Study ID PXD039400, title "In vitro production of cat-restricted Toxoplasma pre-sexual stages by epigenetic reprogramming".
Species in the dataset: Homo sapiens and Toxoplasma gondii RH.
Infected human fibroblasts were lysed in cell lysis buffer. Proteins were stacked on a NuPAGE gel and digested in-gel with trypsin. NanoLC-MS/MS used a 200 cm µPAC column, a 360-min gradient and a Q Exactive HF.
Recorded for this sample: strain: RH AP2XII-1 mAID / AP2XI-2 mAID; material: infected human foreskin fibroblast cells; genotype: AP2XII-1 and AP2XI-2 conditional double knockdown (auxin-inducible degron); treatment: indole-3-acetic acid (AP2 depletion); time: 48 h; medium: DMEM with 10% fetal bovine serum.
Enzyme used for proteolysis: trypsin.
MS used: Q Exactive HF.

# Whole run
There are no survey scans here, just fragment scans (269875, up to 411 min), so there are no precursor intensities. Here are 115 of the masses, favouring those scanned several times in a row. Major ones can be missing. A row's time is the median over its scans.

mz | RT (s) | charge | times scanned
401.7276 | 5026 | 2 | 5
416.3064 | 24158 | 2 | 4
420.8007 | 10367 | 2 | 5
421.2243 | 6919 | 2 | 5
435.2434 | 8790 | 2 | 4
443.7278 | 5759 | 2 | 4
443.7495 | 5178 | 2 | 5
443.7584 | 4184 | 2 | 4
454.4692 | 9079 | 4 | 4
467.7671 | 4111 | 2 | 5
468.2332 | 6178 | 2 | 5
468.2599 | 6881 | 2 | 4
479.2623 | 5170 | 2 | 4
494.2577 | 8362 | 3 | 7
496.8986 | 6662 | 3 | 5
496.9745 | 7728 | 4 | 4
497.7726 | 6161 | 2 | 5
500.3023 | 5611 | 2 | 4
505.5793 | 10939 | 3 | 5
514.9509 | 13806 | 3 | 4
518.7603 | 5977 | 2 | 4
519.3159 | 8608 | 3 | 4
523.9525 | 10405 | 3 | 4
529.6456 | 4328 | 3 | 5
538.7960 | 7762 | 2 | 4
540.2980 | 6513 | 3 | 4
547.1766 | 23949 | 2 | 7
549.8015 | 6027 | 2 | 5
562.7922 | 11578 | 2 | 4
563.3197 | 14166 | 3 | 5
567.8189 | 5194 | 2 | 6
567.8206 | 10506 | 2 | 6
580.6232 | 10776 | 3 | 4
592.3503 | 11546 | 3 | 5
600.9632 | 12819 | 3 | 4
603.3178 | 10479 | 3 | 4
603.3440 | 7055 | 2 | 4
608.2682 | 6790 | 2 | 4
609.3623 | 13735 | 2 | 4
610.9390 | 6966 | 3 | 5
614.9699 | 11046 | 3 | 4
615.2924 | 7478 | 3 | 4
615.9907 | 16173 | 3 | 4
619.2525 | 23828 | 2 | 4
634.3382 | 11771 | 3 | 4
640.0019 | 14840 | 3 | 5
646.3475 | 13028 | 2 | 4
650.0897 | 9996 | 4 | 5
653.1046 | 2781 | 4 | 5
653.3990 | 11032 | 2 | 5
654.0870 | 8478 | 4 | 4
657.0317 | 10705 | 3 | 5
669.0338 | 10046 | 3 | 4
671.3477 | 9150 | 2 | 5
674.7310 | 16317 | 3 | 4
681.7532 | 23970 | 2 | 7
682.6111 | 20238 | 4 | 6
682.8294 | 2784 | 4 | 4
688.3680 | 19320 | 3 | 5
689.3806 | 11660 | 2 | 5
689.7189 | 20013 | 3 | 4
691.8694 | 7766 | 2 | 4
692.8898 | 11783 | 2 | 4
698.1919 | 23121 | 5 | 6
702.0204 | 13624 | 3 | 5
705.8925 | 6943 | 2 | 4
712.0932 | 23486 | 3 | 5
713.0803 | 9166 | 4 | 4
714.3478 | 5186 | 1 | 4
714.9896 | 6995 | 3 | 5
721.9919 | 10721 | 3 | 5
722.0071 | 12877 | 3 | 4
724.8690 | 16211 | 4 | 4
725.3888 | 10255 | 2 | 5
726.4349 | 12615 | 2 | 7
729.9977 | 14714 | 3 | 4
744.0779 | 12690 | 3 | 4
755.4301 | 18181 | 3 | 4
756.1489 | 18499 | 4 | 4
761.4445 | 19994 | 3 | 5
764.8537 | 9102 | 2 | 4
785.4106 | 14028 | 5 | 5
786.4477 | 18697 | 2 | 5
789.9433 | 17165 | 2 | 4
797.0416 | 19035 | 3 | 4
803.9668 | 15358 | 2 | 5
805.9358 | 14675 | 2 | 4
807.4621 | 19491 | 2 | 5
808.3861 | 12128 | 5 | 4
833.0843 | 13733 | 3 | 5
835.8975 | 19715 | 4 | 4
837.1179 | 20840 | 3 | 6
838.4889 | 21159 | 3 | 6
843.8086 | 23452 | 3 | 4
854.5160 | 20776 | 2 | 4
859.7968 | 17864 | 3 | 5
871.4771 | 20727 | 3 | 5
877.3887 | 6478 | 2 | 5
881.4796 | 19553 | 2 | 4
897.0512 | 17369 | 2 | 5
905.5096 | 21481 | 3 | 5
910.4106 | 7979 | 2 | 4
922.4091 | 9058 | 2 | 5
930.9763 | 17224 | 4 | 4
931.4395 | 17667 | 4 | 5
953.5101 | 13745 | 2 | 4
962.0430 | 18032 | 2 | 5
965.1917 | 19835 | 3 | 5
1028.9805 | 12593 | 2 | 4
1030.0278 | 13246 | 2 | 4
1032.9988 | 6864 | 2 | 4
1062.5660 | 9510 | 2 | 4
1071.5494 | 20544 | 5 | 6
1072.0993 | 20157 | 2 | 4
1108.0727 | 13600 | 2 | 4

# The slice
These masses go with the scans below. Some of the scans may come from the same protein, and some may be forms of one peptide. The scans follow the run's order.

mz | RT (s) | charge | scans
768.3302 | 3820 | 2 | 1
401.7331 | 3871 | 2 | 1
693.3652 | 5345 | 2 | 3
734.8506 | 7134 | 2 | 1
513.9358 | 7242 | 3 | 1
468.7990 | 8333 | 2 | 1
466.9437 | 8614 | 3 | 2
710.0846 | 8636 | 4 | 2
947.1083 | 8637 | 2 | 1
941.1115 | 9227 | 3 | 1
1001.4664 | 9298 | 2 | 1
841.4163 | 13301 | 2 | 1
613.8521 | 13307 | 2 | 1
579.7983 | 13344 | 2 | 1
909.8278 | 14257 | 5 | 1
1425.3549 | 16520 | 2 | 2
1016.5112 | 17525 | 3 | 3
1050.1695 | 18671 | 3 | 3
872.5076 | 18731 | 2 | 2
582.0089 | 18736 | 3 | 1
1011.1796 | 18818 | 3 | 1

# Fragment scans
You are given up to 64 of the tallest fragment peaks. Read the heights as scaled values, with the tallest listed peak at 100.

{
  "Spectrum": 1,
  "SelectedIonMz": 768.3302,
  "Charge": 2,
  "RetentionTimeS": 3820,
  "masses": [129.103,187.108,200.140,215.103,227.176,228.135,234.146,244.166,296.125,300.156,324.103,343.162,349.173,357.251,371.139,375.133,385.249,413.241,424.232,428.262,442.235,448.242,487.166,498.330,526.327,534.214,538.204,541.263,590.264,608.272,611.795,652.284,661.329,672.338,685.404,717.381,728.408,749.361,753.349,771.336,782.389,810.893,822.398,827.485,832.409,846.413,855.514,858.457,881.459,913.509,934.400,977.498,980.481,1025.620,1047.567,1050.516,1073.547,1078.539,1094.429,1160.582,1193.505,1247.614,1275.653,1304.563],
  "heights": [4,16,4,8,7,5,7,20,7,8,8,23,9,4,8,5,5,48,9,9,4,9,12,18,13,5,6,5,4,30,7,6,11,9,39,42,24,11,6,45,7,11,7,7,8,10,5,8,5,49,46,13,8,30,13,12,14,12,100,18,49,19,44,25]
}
ID: DVQVC[Carbamidomethyl]YYC[Carbamidomethyl]VDSK (confident, 99%)
From: SRS domain-containing protein (TGRH88_038560, A0A7J6K0P9, Toxoplasma gondii)
Identified fragments: 1094.429: y8 | 1193.505: y9 | 934.400: y7 | 771.336: y6 | 608.272: y5 | 343.162: b3 | 187.108: a2 | 487.166: int(C[Carbamidomethyl]YY) | 349.173: y3 | 448.242: y4 | 215.103: b2 | 234.146: y2 | 652.284: y10-H2O 2+ | 375.133: int(C[Carbamidomethyl]VD) | 129.103: y1-H2O | 590.264: y5-H2O | 442.235: b4

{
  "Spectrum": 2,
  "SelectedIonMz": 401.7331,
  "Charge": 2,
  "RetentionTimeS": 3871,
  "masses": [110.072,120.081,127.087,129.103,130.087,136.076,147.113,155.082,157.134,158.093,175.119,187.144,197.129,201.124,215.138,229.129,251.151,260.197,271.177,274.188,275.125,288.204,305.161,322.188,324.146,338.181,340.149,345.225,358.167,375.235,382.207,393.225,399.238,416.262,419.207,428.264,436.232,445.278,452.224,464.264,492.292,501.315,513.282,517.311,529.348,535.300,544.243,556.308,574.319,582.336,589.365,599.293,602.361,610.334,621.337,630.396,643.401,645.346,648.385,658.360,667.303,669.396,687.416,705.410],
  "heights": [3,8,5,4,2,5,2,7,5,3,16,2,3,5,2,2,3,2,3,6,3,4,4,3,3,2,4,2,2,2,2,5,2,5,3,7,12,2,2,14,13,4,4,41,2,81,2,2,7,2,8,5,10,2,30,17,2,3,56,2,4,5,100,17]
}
ID: GPIVNFR (confident, 99%)
From: PCI domain-containing protein (BN1205_049050, A0A125YMP6, Toxoplasma gondii)
Identified fragments: 535.300: y4 | 648.385: y5 | 175.119: y1 | 436.232: y3 | 120.081: imm. F | 155.082: b2 | 127.087: a2 | 305.161: y2-NH3 | 419.207: y3-NH3 | 158.093: y1-NH3 | 322.188: y2 | 610.334: b6-H2O

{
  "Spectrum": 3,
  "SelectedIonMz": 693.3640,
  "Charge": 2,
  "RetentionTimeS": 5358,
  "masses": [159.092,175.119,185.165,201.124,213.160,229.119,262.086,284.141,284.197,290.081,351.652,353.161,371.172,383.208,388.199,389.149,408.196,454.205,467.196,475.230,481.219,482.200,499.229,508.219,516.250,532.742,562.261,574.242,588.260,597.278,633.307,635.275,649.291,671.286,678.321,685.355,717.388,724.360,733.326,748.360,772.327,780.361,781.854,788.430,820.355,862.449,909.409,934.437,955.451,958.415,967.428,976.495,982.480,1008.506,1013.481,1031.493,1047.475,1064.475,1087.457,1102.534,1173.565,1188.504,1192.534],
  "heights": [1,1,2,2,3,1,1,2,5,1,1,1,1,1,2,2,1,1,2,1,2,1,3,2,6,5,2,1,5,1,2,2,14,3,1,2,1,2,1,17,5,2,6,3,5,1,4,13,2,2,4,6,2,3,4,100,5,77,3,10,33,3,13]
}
ID: LVAAPWVSSGGGER (confident, 99%)
From: PCI domain-containing protein (BN1205_049050, A0A125YMP6, Toxoplasma gondii)
Identified fragments: 1031.493: y10 | 1173.565: y12 | 748.360: y8 | 649.291: y7 | 934.437: y9 | 1102.534: y11 | 516.250: y10 2+ | 284.197: b3 | 1013.481: y10-H2O | 213.160: b2 | 562.261: y6 | 185.165: a2 | 284.141: int(PW) | 159.092: imm. W | 383.208: int(PWV) | 175.119: y1 | 475.230: y5
Probably mixed in: VEC[Carbamidomethyl]EPSWQPFQGHC[Carbamidomethyl]YR (3+, m/z 693.97): 229.119: b2 | 389.149: b3 | 635.275: y4 | 820.355: y6 | 967.428: y7 | 1064.475: y8 | 1192.534: y9

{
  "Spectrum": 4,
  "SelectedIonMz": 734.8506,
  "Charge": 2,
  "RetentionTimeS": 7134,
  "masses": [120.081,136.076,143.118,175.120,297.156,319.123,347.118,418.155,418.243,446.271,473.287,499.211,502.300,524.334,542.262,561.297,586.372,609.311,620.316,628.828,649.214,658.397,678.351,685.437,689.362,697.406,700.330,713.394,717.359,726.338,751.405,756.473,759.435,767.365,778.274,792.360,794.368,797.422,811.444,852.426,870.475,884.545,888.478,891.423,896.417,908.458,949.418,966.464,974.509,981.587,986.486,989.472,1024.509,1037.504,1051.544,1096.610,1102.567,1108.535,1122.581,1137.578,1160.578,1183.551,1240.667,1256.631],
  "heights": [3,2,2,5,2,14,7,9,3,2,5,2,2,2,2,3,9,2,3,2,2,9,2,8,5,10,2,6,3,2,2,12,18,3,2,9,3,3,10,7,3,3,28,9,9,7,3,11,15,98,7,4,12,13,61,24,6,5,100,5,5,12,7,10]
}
ID: C[Carbamidomethyl]WAYETGVVLDR (confident, 99%)
From: Histone deacetylase (BN1205_068190, A0A0F7V6N9, Toxoplasma gondii)
Identified fragments: 1122.581: y10 | 1051.544: y9 | 888.478: y8 | 759.435: y7 | 319.123: a2 | 418.155: b3 | 347.118: b2 | 175.120: y1 | 870.475: y8-H2O | 726.338: p-NH3 2+ | 502.300: y4 | 136.076: imm. Y
Probably mixed in: SSAQDPQAVLGALGR (2+, m/z 735.39): 473.287: y5 | 586.372: y6 | 685.437: y7 | 756.473: y8 | 981.587: y10 | 1096.610: y11

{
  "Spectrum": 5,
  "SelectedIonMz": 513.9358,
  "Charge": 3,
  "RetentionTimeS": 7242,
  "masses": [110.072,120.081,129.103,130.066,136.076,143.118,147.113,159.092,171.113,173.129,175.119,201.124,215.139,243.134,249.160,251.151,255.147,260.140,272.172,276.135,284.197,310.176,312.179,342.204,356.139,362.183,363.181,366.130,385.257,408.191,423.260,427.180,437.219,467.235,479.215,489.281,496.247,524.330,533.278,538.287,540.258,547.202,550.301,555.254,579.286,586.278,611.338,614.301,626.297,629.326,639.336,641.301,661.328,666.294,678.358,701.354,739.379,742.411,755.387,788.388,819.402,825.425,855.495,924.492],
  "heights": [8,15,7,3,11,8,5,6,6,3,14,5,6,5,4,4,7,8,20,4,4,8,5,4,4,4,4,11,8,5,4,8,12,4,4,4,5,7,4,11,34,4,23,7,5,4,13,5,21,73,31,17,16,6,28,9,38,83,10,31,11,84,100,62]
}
ID: M[Oxidation]AHALVLSYDLYK (confident, 99%)
From: Histone deacetylase (BN1205_068190, A0A0F7V6N9, Toxoplasma gondii)
Identified fragments: 540.258: b5 | 788.388: y6 | 639.336: b6 | 611.338: a6 | 136.076: imm. Y | 538.287: y4 | 701.354: y5 | 110.072: imm. H | 310.176: y2 | 427.180: b4 | 129.103: y1-H2O | 147.113: y1 | 356.139: b3 | 423.260: y3
Probably mixed in: AVLLDLEPR (2+, m/z 513.31): 171.113: b2 | 175.119: y1 | 272.172: y2 | 284.197: b3 | 629.326: y5 | 742.411: y6 | 855.495: y7

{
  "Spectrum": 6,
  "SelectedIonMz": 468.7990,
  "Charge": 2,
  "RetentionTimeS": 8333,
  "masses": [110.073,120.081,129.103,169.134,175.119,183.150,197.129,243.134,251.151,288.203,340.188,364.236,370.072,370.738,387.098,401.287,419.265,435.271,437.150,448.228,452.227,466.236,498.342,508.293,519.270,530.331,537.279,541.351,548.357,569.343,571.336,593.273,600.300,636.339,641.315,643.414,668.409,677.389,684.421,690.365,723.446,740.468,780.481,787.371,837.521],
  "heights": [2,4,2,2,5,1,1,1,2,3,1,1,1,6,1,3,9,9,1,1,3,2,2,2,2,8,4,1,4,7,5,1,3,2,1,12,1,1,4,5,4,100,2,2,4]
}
ID: VPPLELLR (confident, 99%)
From: PCI domain-containing protein (BN1205_049050, A0A125YMP6, Toxoplasma gondii)
Identified fragments: 740.468: y6 | 643.414: y5 | 419.265: y7 2+ | 530.331: y4 | 370.738: y6 2+ | 175.119: y1 | 837.521: y7 | 723.446: y6-NH3 | 288.203: y2 | 401.287: y3 | 169.134: a2 | 340.188: int(PLE) | 197.129: b2 | 243.134: int(LE)

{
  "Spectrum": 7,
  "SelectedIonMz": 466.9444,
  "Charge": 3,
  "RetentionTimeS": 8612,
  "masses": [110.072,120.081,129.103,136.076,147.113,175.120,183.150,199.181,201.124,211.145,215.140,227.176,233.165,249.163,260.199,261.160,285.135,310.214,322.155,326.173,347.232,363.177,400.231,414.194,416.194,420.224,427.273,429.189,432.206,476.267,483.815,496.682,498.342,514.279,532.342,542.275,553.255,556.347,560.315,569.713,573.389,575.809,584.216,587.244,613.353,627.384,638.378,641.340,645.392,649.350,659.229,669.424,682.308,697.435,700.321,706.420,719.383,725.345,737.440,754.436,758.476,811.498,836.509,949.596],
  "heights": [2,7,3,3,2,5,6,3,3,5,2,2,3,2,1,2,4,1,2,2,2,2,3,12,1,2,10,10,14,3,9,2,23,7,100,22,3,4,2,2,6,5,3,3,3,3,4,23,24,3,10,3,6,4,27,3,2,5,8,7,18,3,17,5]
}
ID: HGAYIVLLGQSIK (confident, 99%)
From: PCI domain-containing protein (BN1205_049050, A0A125YMP6, Toxoplasma gondii)
Identified fragments: 645.392: y6 | 641.340: b6 | 542.275: b5 | 758.476: y7 | 429.189: b4 | 754.436: b7 | 514.279: a5 | 627.384: y6-H2O | 136.076: imm. Y | 129.103: y1-H2O | 110.072: imm. H | 147.113: y1 | 347.232: y3 | 260.199: y2

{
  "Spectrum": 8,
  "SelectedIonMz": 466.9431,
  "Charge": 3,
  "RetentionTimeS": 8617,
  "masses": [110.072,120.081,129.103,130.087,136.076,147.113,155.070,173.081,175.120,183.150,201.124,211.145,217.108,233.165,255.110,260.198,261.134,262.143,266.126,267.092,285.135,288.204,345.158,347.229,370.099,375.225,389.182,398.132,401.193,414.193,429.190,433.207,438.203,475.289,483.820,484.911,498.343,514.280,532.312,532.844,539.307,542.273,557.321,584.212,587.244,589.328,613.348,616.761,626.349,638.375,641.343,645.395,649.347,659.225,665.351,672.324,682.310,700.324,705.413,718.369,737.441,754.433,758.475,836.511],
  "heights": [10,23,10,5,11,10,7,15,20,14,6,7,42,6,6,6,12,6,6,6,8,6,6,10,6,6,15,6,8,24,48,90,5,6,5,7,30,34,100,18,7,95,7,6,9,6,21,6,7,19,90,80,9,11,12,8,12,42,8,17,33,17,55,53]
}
Same precursor as scan 7 and at about the same time. Recurring here: that scan's b5, b6, b7, y1, y2, y3, y6 and y7.
ID: HGAYIVLLGQSIK (confident, 99%)
From: PCI domain-containing protein (BN1205_049050, A0A125YMP6, Toxoplasma gondii)
Identified fragments: 532.312: y5 | 542.273: b5 | 641.343: b6 | 645.395: y6 | 758.475: y7 | 429.190: b4 | 514.280: a5 | 613.348: a6 | 754.433: b7 | 136.076: imm. Y | 147.113: y1 | 129.103: y1-H2O | 347.229: y3 | 110.072: imm. H | 401.193: a4 | 201.124: int(SI) | 266.126: b3 | 475.289: y4 | 260.198: y2 | 130.087: y1-NH3

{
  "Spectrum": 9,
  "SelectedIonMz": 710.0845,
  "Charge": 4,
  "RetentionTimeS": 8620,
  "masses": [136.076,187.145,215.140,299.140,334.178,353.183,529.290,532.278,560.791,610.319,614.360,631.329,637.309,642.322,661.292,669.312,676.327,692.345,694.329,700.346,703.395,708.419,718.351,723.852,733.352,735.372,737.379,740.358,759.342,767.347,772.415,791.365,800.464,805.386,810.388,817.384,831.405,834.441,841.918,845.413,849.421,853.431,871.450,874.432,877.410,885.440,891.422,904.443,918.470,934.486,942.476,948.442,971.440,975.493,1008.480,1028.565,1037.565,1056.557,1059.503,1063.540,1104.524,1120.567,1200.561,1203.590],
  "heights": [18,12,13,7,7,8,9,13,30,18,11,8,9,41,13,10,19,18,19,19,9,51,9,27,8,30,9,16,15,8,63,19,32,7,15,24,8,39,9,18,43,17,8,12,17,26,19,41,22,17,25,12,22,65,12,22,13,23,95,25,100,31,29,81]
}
ID: VAYFYDPDIGSYYYGPGHPM[Oxidation]KPQR (probable, 90%)
From: Histone deacetylase (BN1205_068190, A0A0F7V6N9, Toxoplasma gondii)
Identified fragments: 772.415: y6 | 708.419: y6-CH4SO | 642.322: y11 2+ | 1120.567: y10 | 560.791: y10 2+ | 723.852: y12 2+ | 1063.540: y9 | 610.319: y11-CH4SO 2+ | 845.413: y15-CH4SO 2+ | 136.076: imm. Y | 877.410: y15 2+ | 759.342: b6 | 532.278: y9 2+ | 334.178: b3 | 805.386: y13 2+

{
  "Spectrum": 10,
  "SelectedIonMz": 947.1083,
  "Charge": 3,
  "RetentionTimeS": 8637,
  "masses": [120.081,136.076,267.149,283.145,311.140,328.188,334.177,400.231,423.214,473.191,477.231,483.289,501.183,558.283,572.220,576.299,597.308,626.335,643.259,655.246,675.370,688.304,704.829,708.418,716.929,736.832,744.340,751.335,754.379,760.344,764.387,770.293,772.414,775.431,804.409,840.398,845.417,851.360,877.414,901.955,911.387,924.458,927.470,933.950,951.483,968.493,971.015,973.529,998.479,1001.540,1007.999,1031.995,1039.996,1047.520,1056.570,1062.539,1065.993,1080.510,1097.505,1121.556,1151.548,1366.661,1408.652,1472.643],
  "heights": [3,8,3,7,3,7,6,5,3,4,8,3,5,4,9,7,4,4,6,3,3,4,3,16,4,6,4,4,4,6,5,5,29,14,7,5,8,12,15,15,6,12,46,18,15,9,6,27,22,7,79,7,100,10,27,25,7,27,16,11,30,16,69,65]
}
ID: VAYFYDPDIGSYYYGPGHPM[Oxidation]KPQR picked at isotope +2 (probable, 90%)
From: Histone deacetylase (BN1205_068190, A0A0F7V6N9, Toxoplasma gondii)
Identified fragments: 1039.996: y18 2+ | 1007.999: y18-CH4SO 2+ | 772.414: y6 | 1056.570: y10-CH4SO | 933.950: y16 2+ | 1097.505: y19 2+ | 708.418: y6-CH4SO | 877.414: y15 2+ | 901.955: y16-CH4SO 2+ | 136.076: imm. Y | 845.417: y15-CH4SO 2+ | 334.177: b3 | 400.231: y3 | 840.398: y14-NH3 2+ | 120.081: imm. F | 675.370: y5

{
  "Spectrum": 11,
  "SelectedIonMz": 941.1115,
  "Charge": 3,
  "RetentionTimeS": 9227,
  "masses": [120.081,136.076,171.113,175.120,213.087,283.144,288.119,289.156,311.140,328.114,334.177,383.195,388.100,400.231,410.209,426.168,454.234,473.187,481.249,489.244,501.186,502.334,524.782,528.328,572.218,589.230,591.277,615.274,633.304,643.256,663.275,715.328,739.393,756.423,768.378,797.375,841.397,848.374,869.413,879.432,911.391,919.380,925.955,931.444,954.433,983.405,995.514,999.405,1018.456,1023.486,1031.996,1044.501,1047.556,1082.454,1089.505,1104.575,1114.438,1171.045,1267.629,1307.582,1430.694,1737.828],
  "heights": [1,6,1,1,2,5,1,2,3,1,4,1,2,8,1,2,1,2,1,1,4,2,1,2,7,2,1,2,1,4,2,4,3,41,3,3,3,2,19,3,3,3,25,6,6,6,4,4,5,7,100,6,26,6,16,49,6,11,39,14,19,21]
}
Against scan 9, this peptide measures about 16.00 Da lighter. Recurring here: scan 9's b3. Shifted by that mass, divided by the ion's charge: scan 9's y6 to 756.423, y9 to 1047.556, y10 to 1104.575, y15 2+ to 869.413.
ID: VAYFYDPDIGSYYYGPGHPMKPQR (confident, 99%)
From: Histone deacetylase (BN1205_068190, A0A0F7V6N9, Toxoplasma gondii)
Identified fragments: 1031.996: y18 2+ | 1104.575: y10 | 756.423: y6 | 1267.629: y11 | 1047.556: y9 | 925.955: y16 2+ | 1737.828: y15 | 869.413: y15 2+ | 1430.694: y12 | 1089.505: y19 2+ | 1171.045: y20 2+ | 400.231: y3 | 1023.486: y18-NH3 2+ | 136.076: imm. Y | 283.144: int(YF-CO) | 334.177: b3 | 311.140: int(YF) | 739.393: y6-NH3 | 528.328: y4 | 589.230: int(YFYD) | 426.168: int(FYD) | 213.087: int(DP) | 175.120: y1 | 383.195: int(PDIG) | 120.081: imm. F | 328.114: int(DPD) | 171.113: b2 | 481.249: b4

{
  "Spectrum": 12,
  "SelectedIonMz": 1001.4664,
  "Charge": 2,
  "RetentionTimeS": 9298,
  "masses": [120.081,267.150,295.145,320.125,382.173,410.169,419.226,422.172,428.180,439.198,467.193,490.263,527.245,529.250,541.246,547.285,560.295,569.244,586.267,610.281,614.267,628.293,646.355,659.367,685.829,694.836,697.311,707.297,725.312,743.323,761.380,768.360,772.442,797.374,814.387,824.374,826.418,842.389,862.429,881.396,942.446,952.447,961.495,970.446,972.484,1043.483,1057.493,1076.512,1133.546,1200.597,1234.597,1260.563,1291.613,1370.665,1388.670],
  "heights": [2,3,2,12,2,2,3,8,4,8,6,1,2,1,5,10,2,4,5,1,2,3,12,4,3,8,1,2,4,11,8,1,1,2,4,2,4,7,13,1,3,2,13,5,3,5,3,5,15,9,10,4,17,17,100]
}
ID: FGDFFPGTGDVTDVGASQGK (confident, 99%)
From: Histone deacetylase (BN1205_068190, A0A0F7V6N9, Toxoplasma gondii)
Identified fragments: 1388.670: y15 | 1370.665: y15-H2O | 1291.613: y14 | 1133.546: y12 | 862.429: y9 | 961.495: y10 | 320.125: b3 | 646.355: y7 | 547.285: y6 | 1234.597: y13 | 439.198: a4 | 694.836: y15 2+ | 761.380: y8 | 467.193: b4 | 586.267: a5 | 428.180: int(PGTGD) | 419.226: y4 | 685.829: y15-H2O 2+ | 267.150: int(FF-CO) | 295.145: int(FF) | 527.245: int(PGTGDV) | 410.169: int(DFF) | 614.267: b5 | 120.081: imm. F | 490.263: y5

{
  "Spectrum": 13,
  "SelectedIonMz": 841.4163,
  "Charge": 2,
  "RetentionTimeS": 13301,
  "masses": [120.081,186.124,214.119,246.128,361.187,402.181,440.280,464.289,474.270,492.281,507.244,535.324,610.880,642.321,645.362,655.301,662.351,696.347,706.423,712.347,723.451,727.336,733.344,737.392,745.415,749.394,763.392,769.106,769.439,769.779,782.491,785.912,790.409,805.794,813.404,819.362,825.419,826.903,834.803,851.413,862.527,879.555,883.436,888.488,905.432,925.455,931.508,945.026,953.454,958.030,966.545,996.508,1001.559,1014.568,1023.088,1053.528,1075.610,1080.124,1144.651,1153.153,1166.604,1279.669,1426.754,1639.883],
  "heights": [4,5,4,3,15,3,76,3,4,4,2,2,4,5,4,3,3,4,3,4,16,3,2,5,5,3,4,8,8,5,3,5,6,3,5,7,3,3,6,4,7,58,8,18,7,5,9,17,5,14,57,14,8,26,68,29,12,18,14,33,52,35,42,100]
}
ID: C[Carbamidomethyl]LQLGNMQMAAGFLK (probable, 90%)
From: PCI domain-containing protein (BN1205_049050, A0A125YMP6, Toxoplasma gondii)
Identified fragments: 996.508: y9 | 737.392: y7 | 696.347: y13-NH3 2+ | 120.081: imm. F | 402.181: b3 | 246.128: a2 | 464.289: y4 | 535.324: y5
Probably mixed in: NVFIIGATNRPDIIDPAILRPGR (3+, m/z 840.15): 214.119: b2 | 361.187: b3 | 474.270: b4 | 879.555: y8 | 1639.883: b15

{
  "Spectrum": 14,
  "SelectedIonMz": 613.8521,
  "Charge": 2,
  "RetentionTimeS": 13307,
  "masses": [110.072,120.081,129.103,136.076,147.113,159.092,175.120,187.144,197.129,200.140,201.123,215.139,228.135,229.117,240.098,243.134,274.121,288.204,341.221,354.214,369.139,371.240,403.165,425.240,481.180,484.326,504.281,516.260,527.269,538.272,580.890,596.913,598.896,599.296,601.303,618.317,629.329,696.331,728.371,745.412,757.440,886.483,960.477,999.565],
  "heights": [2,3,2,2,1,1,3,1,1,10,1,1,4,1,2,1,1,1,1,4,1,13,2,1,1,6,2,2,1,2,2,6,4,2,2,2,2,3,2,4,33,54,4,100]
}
ID: NILEC[Carbamidomethyl]LIPVR (confident, 99%)
From: PCI domain-containing protein (BN1205_049050, A0A125YMP6, Toxoplasma gondii)
Identified fragments: 999.565: y8 | 886.483: y7 | 757.440: y6 | 371.240: y3 | 200.140: a2 | 484.326: y4 | 354.214: y3-NH3 | 228.135: b2 | 175.120: y1 | 403.165: int(LEC[Carbamidomethyl]) | 215.139: int(LE-CO) | 274.121: int(C[Carbamidomethyl]L) | 243.134: int(LE) | 197.129: int(PV) | 341.221: b3

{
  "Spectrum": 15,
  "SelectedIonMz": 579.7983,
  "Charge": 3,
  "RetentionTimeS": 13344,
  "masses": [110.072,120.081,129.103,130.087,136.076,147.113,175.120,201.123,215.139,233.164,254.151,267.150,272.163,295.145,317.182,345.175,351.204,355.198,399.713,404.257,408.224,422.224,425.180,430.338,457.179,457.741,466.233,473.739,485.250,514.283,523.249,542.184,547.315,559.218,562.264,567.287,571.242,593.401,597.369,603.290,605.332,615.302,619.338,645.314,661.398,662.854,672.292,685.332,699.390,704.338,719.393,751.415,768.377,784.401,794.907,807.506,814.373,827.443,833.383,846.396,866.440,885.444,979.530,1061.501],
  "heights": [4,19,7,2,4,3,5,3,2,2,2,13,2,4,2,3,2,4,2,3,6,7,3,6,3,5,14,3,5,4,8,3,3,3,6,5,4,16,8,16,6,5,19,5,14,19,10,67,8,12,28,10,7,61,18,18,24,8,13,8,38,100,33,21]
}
ID: no reliable match

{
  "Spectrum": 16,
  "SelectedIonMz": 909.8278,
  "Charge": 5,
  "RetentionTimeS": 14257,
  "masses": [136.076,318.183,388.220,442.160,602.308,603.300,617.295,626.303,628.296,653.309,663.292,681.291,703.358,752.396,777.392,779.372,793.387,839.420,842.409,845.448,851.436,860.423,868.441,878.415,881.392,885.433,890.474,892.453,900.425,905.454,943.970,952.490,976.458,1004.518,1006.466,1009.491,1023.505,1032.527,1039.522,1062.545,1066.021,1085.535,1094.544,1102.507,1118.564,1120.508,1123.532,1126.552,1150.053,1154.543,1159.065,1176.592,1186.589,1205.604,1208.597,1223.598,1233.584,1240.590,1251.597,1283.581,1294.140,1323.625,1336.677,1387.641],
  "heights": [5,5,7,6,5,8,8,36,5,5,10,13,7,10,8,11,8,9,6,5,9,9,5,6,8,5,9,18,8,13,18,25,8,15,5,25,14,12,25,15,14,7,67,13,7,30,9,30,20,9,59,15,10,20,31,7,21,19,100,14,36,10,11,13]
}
ID: EMSPHVPLNDYYDYYAPDFQLHLTPSSIPNSNSPEHLEK (possible, 60%)
From: Histone deacetylase (BN1205_068190, A0A0F7V6N9, Toxoplasma gondii), if the peptide is right
Identified fragments: 1251.597: y11 | 626.303: y11 2+ | 1294.140: y23 2+ | 1120.508: b10 | 1233.584: y11-H2O | 1283.581: b11 | 681.291: b6 | 1102.507: b10-H2O | 752.396: y6 | 663.292: b6-H2O | 860.423: y16-NH3 2+ | 1154.543: y10 | 839.420: y7 | 617.295: y11-H2O 2+ | 442.160: int(DYY) | 136.076: imm. Y | 653.309: a6

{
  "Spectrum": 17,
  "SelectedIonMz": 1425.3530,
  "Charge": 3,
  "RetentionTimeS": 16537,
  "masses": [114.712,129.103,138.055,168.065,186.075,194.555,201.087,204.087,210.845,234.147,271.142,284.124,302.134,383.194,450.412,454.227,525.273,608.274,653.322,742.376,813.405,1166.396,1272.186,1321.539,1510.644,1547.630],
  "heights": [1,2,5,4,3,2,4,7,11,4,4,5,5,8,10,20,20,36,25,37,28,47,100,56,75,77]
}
ID: AETVAAQAAVEVLPAYTFSVSEFPEKDVQVC[Carbamidomethyl]YYC[Carbamidomethyl]VDSK picked at isotope +3 (possible, 60%)
From: SRS domain-containing protein (TGRH88_038560, A0A7J6K0P9, Toxoplasma gondii), if the peptide is right
Identified fragments: 1321.539: y10 | 742.376: b8 | 608.274: y5 | 813.405: b9 | 653.322: b7-H2O | 525.273: b6-H2O | 454.227: b5-H2O | 383.194: b4-H2O | 302.134: b3 | 284.124: b3-H2O | 234.147: y2 | 271.142: int(AAQ) | 201.087: b2 | 129.103: y1-H2O

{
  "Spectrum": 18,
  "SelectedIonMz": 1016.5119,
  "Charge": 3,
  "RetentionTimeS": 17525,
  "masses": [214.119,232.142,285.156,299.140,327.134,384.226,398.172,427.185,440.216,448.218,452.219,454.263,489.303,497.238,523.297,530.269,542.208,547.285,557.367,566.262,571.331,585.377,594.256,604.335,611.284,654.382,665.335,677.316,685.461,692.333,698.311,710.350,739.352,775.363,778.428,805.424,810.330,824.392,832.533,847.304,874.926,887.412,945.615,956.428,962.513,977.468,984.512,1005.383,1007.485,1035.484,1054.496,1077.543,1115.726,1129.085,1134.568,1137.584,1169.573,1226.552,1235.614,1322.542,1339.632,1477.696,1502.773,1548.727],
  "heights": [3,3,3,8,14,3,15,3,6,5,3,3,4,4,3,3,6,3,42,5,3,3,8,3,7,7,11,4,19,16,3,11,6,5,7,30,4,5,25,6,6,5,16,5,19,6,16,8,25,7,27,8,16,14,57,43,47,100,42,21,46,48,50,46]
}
ID: YYAVNVPLNDGM[Oxidation]DDDSFVALFKPVITK (probable, 90%)
From: Histone deacetylase (BN1205_068190, A0A0F7V6N9, Toxoplasma gondii)
Identified fragments: 1169.573: y21 2+ | 1137.584: y21-CH4SO 2+ | 557.367: y5 | 1007.485: y18 2+ | 832.533: y7 | 685.461: y6 | 1115.726: y10 | 692.333: b6-H2O | 945.615: y8 | 398.172: b3 | 327.134: b2 | 710.350: b6 | 299.140: a2 | 594.256: b5-NH3 | 611.284: b5 | 440.216: int(PLND) | 448.218: int(YAVN) | 497.238: b4 | 384.226: int(AVNV) | 285.156: int(AVN)

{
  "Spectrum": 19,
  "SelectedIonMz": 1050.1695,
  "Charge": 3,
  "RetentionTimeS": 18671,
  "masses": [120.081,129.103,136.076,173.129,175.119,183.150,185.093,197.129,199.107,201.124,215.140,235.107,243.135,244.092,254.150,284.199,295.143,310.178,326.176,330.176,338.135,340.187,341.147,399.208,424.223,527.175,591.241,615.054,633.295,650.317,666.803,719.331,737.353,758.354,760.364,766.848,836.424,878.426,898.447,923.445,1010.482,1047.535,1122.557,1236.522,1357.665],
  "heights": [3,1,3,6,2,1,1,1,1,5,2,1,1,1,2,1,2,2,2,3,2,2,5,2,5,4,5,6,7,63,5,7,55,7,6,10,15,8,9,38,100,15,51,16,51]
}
ID: SIEPELC[Carbamidomethyl]LFHSSDYISFLSSVSPENYK (probable, 90%)
From: Histone deacetylase (BN1205_068190, A0A0F7V6N9, Toxoplasma gondii)
Identified fragments: 1010.482: y9 | 650.317: y5 | 737.353: y6 | 1357.665: y12 | 923.445: y8 | 836.424: y7 | 758.354: b13 2+ | 719.331: y6-H2O | 633.295: y5-NH3 | 173.129: a2 | 201.124: b2 | 341.147: int(PEN) | 424.223: y3 | 136.076: imm. Y | 120.081: imm. F | 340.187: int(IEP) | 310.178: y2 | 215.140: int(IE-CO) | 243.135: int(IE) | 244.092: int(EN) | 185.093: int(SP) | 235.107: int(SF) | 129.103: y1-H2O

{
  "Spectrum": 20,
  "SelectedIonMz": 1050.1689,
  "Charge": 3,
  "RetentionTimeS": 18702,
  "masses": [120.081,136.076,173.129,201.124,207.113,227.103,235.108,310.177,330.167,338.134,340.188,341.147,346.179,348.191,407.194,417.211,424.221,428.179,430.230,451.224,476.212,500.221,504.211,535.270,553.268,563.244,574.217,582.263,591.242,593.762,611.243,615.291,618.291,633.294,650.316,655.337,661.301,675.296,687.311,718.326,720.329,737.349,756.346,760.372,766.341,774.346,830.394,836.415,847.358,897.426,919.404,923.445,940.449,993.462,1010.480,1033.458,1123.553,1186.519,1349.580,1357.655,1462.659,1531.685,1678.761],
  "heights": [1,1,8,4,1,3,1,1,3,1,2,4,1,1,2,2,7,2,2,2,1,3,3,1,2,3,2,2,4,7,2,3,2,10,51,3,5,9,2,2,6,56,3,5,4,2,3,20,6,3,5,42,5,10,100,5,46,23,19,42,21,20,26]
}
Same precursor as scan 19. Shared peaks include that scan's y2, y3, y5, y6, y7, y8, y9 and y12.
ID: SIEPELC[Carbamidomethyl]LFHSSDYISFLSSVSPENYK (confident, 99%)
From: Histone deacetylase (BN1205_068190, A0A0F7V6N9, Toxoplasma gondii)
Identified fragments: 1010.480: y9 | 737.349: y6 | 650.316: y5 | 1123.553: y10 | 923.445: y8 | 1357.655: y12 | 1678.761: b14 | 836.415: y7 | 993.462: y9-NH3 | 633.294: y5-NH3 | 173.129: a2 | 424.221: y3 | 720.329: y6-NH3 | 760.372: int(PELC[Carbamidomethyl]LF) | 940.449: y24 3+ | 201.124: b2 | 341.147: int(PEN) | 504.211: int(PENY) | 500.221: int(PELC[Carbamidomethyl]) | 227.103: int(EP) | 330.167: b3 | 553.268: y4 | 428.179: int(SPEN) | 407.194: y3-NH3 | 340.188: int(IEP) | 136.076: imm. Y | 348.191: int(ISF) | 310.177: y2 | 120.081: imm. F | 207.113: int(SF-CO) | 235.108: int(SF)

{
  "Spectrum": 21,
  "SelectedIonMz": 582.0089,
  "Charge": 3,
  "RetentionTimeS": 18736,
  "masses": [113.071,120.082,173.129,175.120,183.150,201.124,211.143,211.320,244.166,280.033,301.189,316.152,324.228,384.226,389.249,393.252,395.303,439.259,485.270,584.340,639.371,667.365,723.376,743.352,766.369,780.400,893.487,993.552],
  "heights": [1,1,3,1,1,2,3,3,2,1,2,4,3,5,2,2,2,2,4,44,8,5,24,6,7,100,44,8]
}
ID: SLDIPLLVLGGGGYTIR (confident, 99%)
From: Histone deacetylase (BN1205_068190, A0A0F7V6N9, Toxoplasma gondii)
Identified fragments: 780.400: y8 | 893.487: y9 | 723.376: y7 | 639.371: b6 | 316.152: b3 | 324.228: int(IPL) | 211.143: int(IP) | 173.129: a2 | 439.259: int(LDIP) | 201.124: b2 | 389.249: y3 | 183.150: int(IP-CO) | 175.120: y1

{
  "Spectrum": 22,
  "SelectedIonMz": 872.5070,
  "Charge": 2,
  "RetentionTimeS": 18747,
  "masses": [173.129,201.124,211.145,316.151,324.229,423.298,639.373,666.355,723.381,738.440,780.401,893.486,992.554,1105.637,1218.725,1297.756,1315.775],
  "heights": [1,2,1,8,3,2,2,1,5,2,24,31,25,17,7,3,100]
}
The same neutral mass as scan 21, in a different charge state and at about the same time. The peaks in common include scan 21's b2, b3, b6, y7, y8 and y9.
ID: SLDIPLLVLGGGGYTIR (confident, 99%)
From: Histone deacetylase (BN1205_068190, A0A0F7V6N9, Toxoplasma gondii)
Identified fragments: 1315.775: y13 | 893.486: y9 | 992.554: y10 | 780.401: y8 | 1105.637: y11 | 316.151: b3 | 1218.725: y12 | 723.381: y7 | 324.229: int(IPL) | 1297.756: y13-H2O | 201.124: b2 | 423.298: int(PLLV) | 639.373: b6 | 211.145: int(IP) | 666.355: y6 | 173.129: a2

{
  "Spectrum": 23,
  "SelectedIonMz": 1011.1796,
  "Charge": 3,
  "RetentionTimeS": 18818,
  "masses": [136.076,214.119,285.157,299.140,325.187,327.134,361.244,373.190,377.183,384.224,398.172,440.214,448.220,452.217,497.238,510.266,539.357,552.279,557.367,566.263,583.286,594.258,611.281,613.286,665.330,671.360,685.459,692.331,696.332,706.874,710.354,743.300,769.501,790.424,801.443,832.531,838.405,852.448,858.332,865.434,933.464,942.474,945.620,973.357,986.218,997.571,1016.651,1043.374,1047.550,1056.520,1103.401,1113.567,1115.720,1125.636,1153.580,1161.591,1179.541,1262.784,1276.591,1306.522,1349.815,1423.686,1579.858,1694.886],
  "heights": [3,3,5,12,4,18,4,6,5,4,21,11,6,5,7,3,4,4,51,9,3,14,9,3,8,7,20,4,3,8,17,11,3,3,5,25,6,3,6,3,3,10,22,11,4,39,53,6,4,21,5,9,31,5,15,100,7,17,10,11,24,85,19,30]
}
Relative to scan 18, the neutral mass is about 16.00 Da lighter. Shared peaks include that scan's b4, b5, b6, y5, y6, y7, y8 and y10. Shifted by that mass, divided by the ion's charge: scan 18's y21 2+ to 1161.591.
ID: YYAVNVPLNDGMDDDSFVALFKPVITK (confident, 99%)
From: Histone deacetylase (BN1205_068190, A0A0F7V6N9, Toxoplasma gondii)
Identified fragments: 1161.591: y21 2+ | 1016.651: y9 | 557.367: y5 | 1115.720: y10 | 1694.886: y15 | 832.531: y7 | 1349.815: y12 | 945.620: y8 | 1056.520: y19 2+ | 398.172: b3 | 685.459: y6 | 1579.858: y14 | 327.134: b2 | 1262.784: y11 | 710.354: b6 | 594.258: b5-NH3 | 299.140: a2 | 440.214: int(PLND) | 611.281: b5 | 497.238: b4 | 448.220: int(YAVN) | 285.157: int(AVN) | 384.224: int(AVNV) | 361.244: y3 | 692.331: b6-H2O | 539.357: y5-H2O | 325.187: int(PLN) | 214.119: int(VN) | 933.464: y17-NH3 2+ | 136.076: imm. Y | 583.286: a5

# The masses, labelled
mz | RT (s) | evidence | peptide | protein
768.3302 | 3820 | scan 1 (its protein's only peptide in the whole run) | DVQVC[Carbamidomethyl]YYC[Carbamidomethyl]VDSK | SRS domain-containing protein (A0A7J6K0P9) (rests on one peptide)
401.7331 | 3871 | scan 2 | GPIVNFR | PCI domain-containing protein (A0A125YMP6)
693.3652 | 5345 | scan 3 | LVAAPWVSSGGGER | PCI domain-containing protein (A0A125YMP6)
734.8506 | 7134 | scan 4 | C[Carbamidomethyl]WAYETGVVLDR | Histone deacetylase (A0A0F7V6N9)
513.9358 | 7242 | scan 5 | M[Oxidation]AHALVLSYDLYK | Histone deacetylase (A0A0F7V6N9)
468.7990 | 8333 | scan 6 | VPPLELLR | PCI domain-containing protein (A0A125YMP6)
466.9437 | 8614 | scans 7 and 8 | HGAYIVLLGQSIK | PCI domain-containing protein (A0A125YMP6)
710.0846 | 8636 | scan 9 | VAYFYDPDIGSYYYGPGHPM[Oxidation]KPQR | Histone deacetylase (A0A0F7V6N9)
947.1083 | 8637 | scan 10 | VAYFYDPDIGSYYYGPGHPM[Oxidation]KPQR picked at isotope +2 | Histone deacetylase (A0A0F7V6N9)
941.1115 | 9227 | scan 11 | VAYFYDPDIGSYYYGPGHPMKPQR | Histone deacetylase (A0A0F7V6N9)
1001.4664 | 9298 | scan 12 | FGDFFPGTGDVTDVGASQGK | Histone deacetylase (A0A0F7V6N9)
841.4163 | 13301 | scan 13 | C[Carbamidomethyl]LQLGNMQMAAGFLK | PCI domain-containing protein (A0A125YMP6)
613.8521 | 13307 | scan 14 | NILEC[Carbamidomethyl]LIPVR | PCI domain-containing protein (A0A125YMP6)
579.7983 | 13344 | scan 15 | no label | -
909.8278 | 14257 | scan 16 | EMSPHVPLNDYYDYYAPDFQLHLTPSSIPNSNSPEHLEK (uncertain) | Histone deacetylase (A0A0F7V6N9), if the peptide is right
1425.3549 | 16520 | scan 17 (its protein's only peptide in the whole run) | AETVAAQAAVEVLPAYTFSVSEFPEKDVQVC[Carbamidomethyl]YYC[Carbamidomethyl]VDSK picked at isotope +3 (uncertain) | SRS domain-containing protein (A0A7J6K0P9), if the peptide is right (rests on one peptide)
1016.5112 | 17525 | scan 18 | YYAVNVPLNDGM[Oxidation]DDDSFVALFKPVITK | Histone deacetylase (A0A0F7V6N9)
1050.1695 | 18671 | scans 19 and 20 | SIEPELC[Carbamidomethyl]LFHSSDYISFLSSVSPENYK | Histone deacetylase (A0A0F7V6N9)
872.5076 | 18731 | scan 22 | SLDIPLLVLGGGGYTIR | Histone deacetylase (A0A0F7V6N9)
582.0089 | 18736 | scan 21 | SLDIPLLVLGGGGYTIR | Histone deacetylase (A0A0F7V6N9)
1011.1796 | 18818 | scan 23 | YYAVNVPLNDGMDDDSFVALFKPVITK | Histone deacetylase (A0A0F7V6N9)

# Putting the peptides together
- Scans 2, 3, 6, 7, 8, 13 and 14: 6 peptides of PCI domain-containing protein (BN1205_049050, A0A125YMP6, Toxoplasma gondii). These scans cover residues 25-38, 221-233, 235-249, 264-270, 307-316 and 322-329 of its 465 residues.
- Scans 4, 5, 9, 10, 11, 12, 18, 19, 20, 21, 22 and 23: 7 peptides of Histone deacetylase (BN1205_068190, A0A0F7V6N9, Toxoplasma gondii). These scans cover residues 10-33, 36-48, 58-84, 202-248, 291-307 and 312-323 of its 451 residues. Scan 16 may belong here too.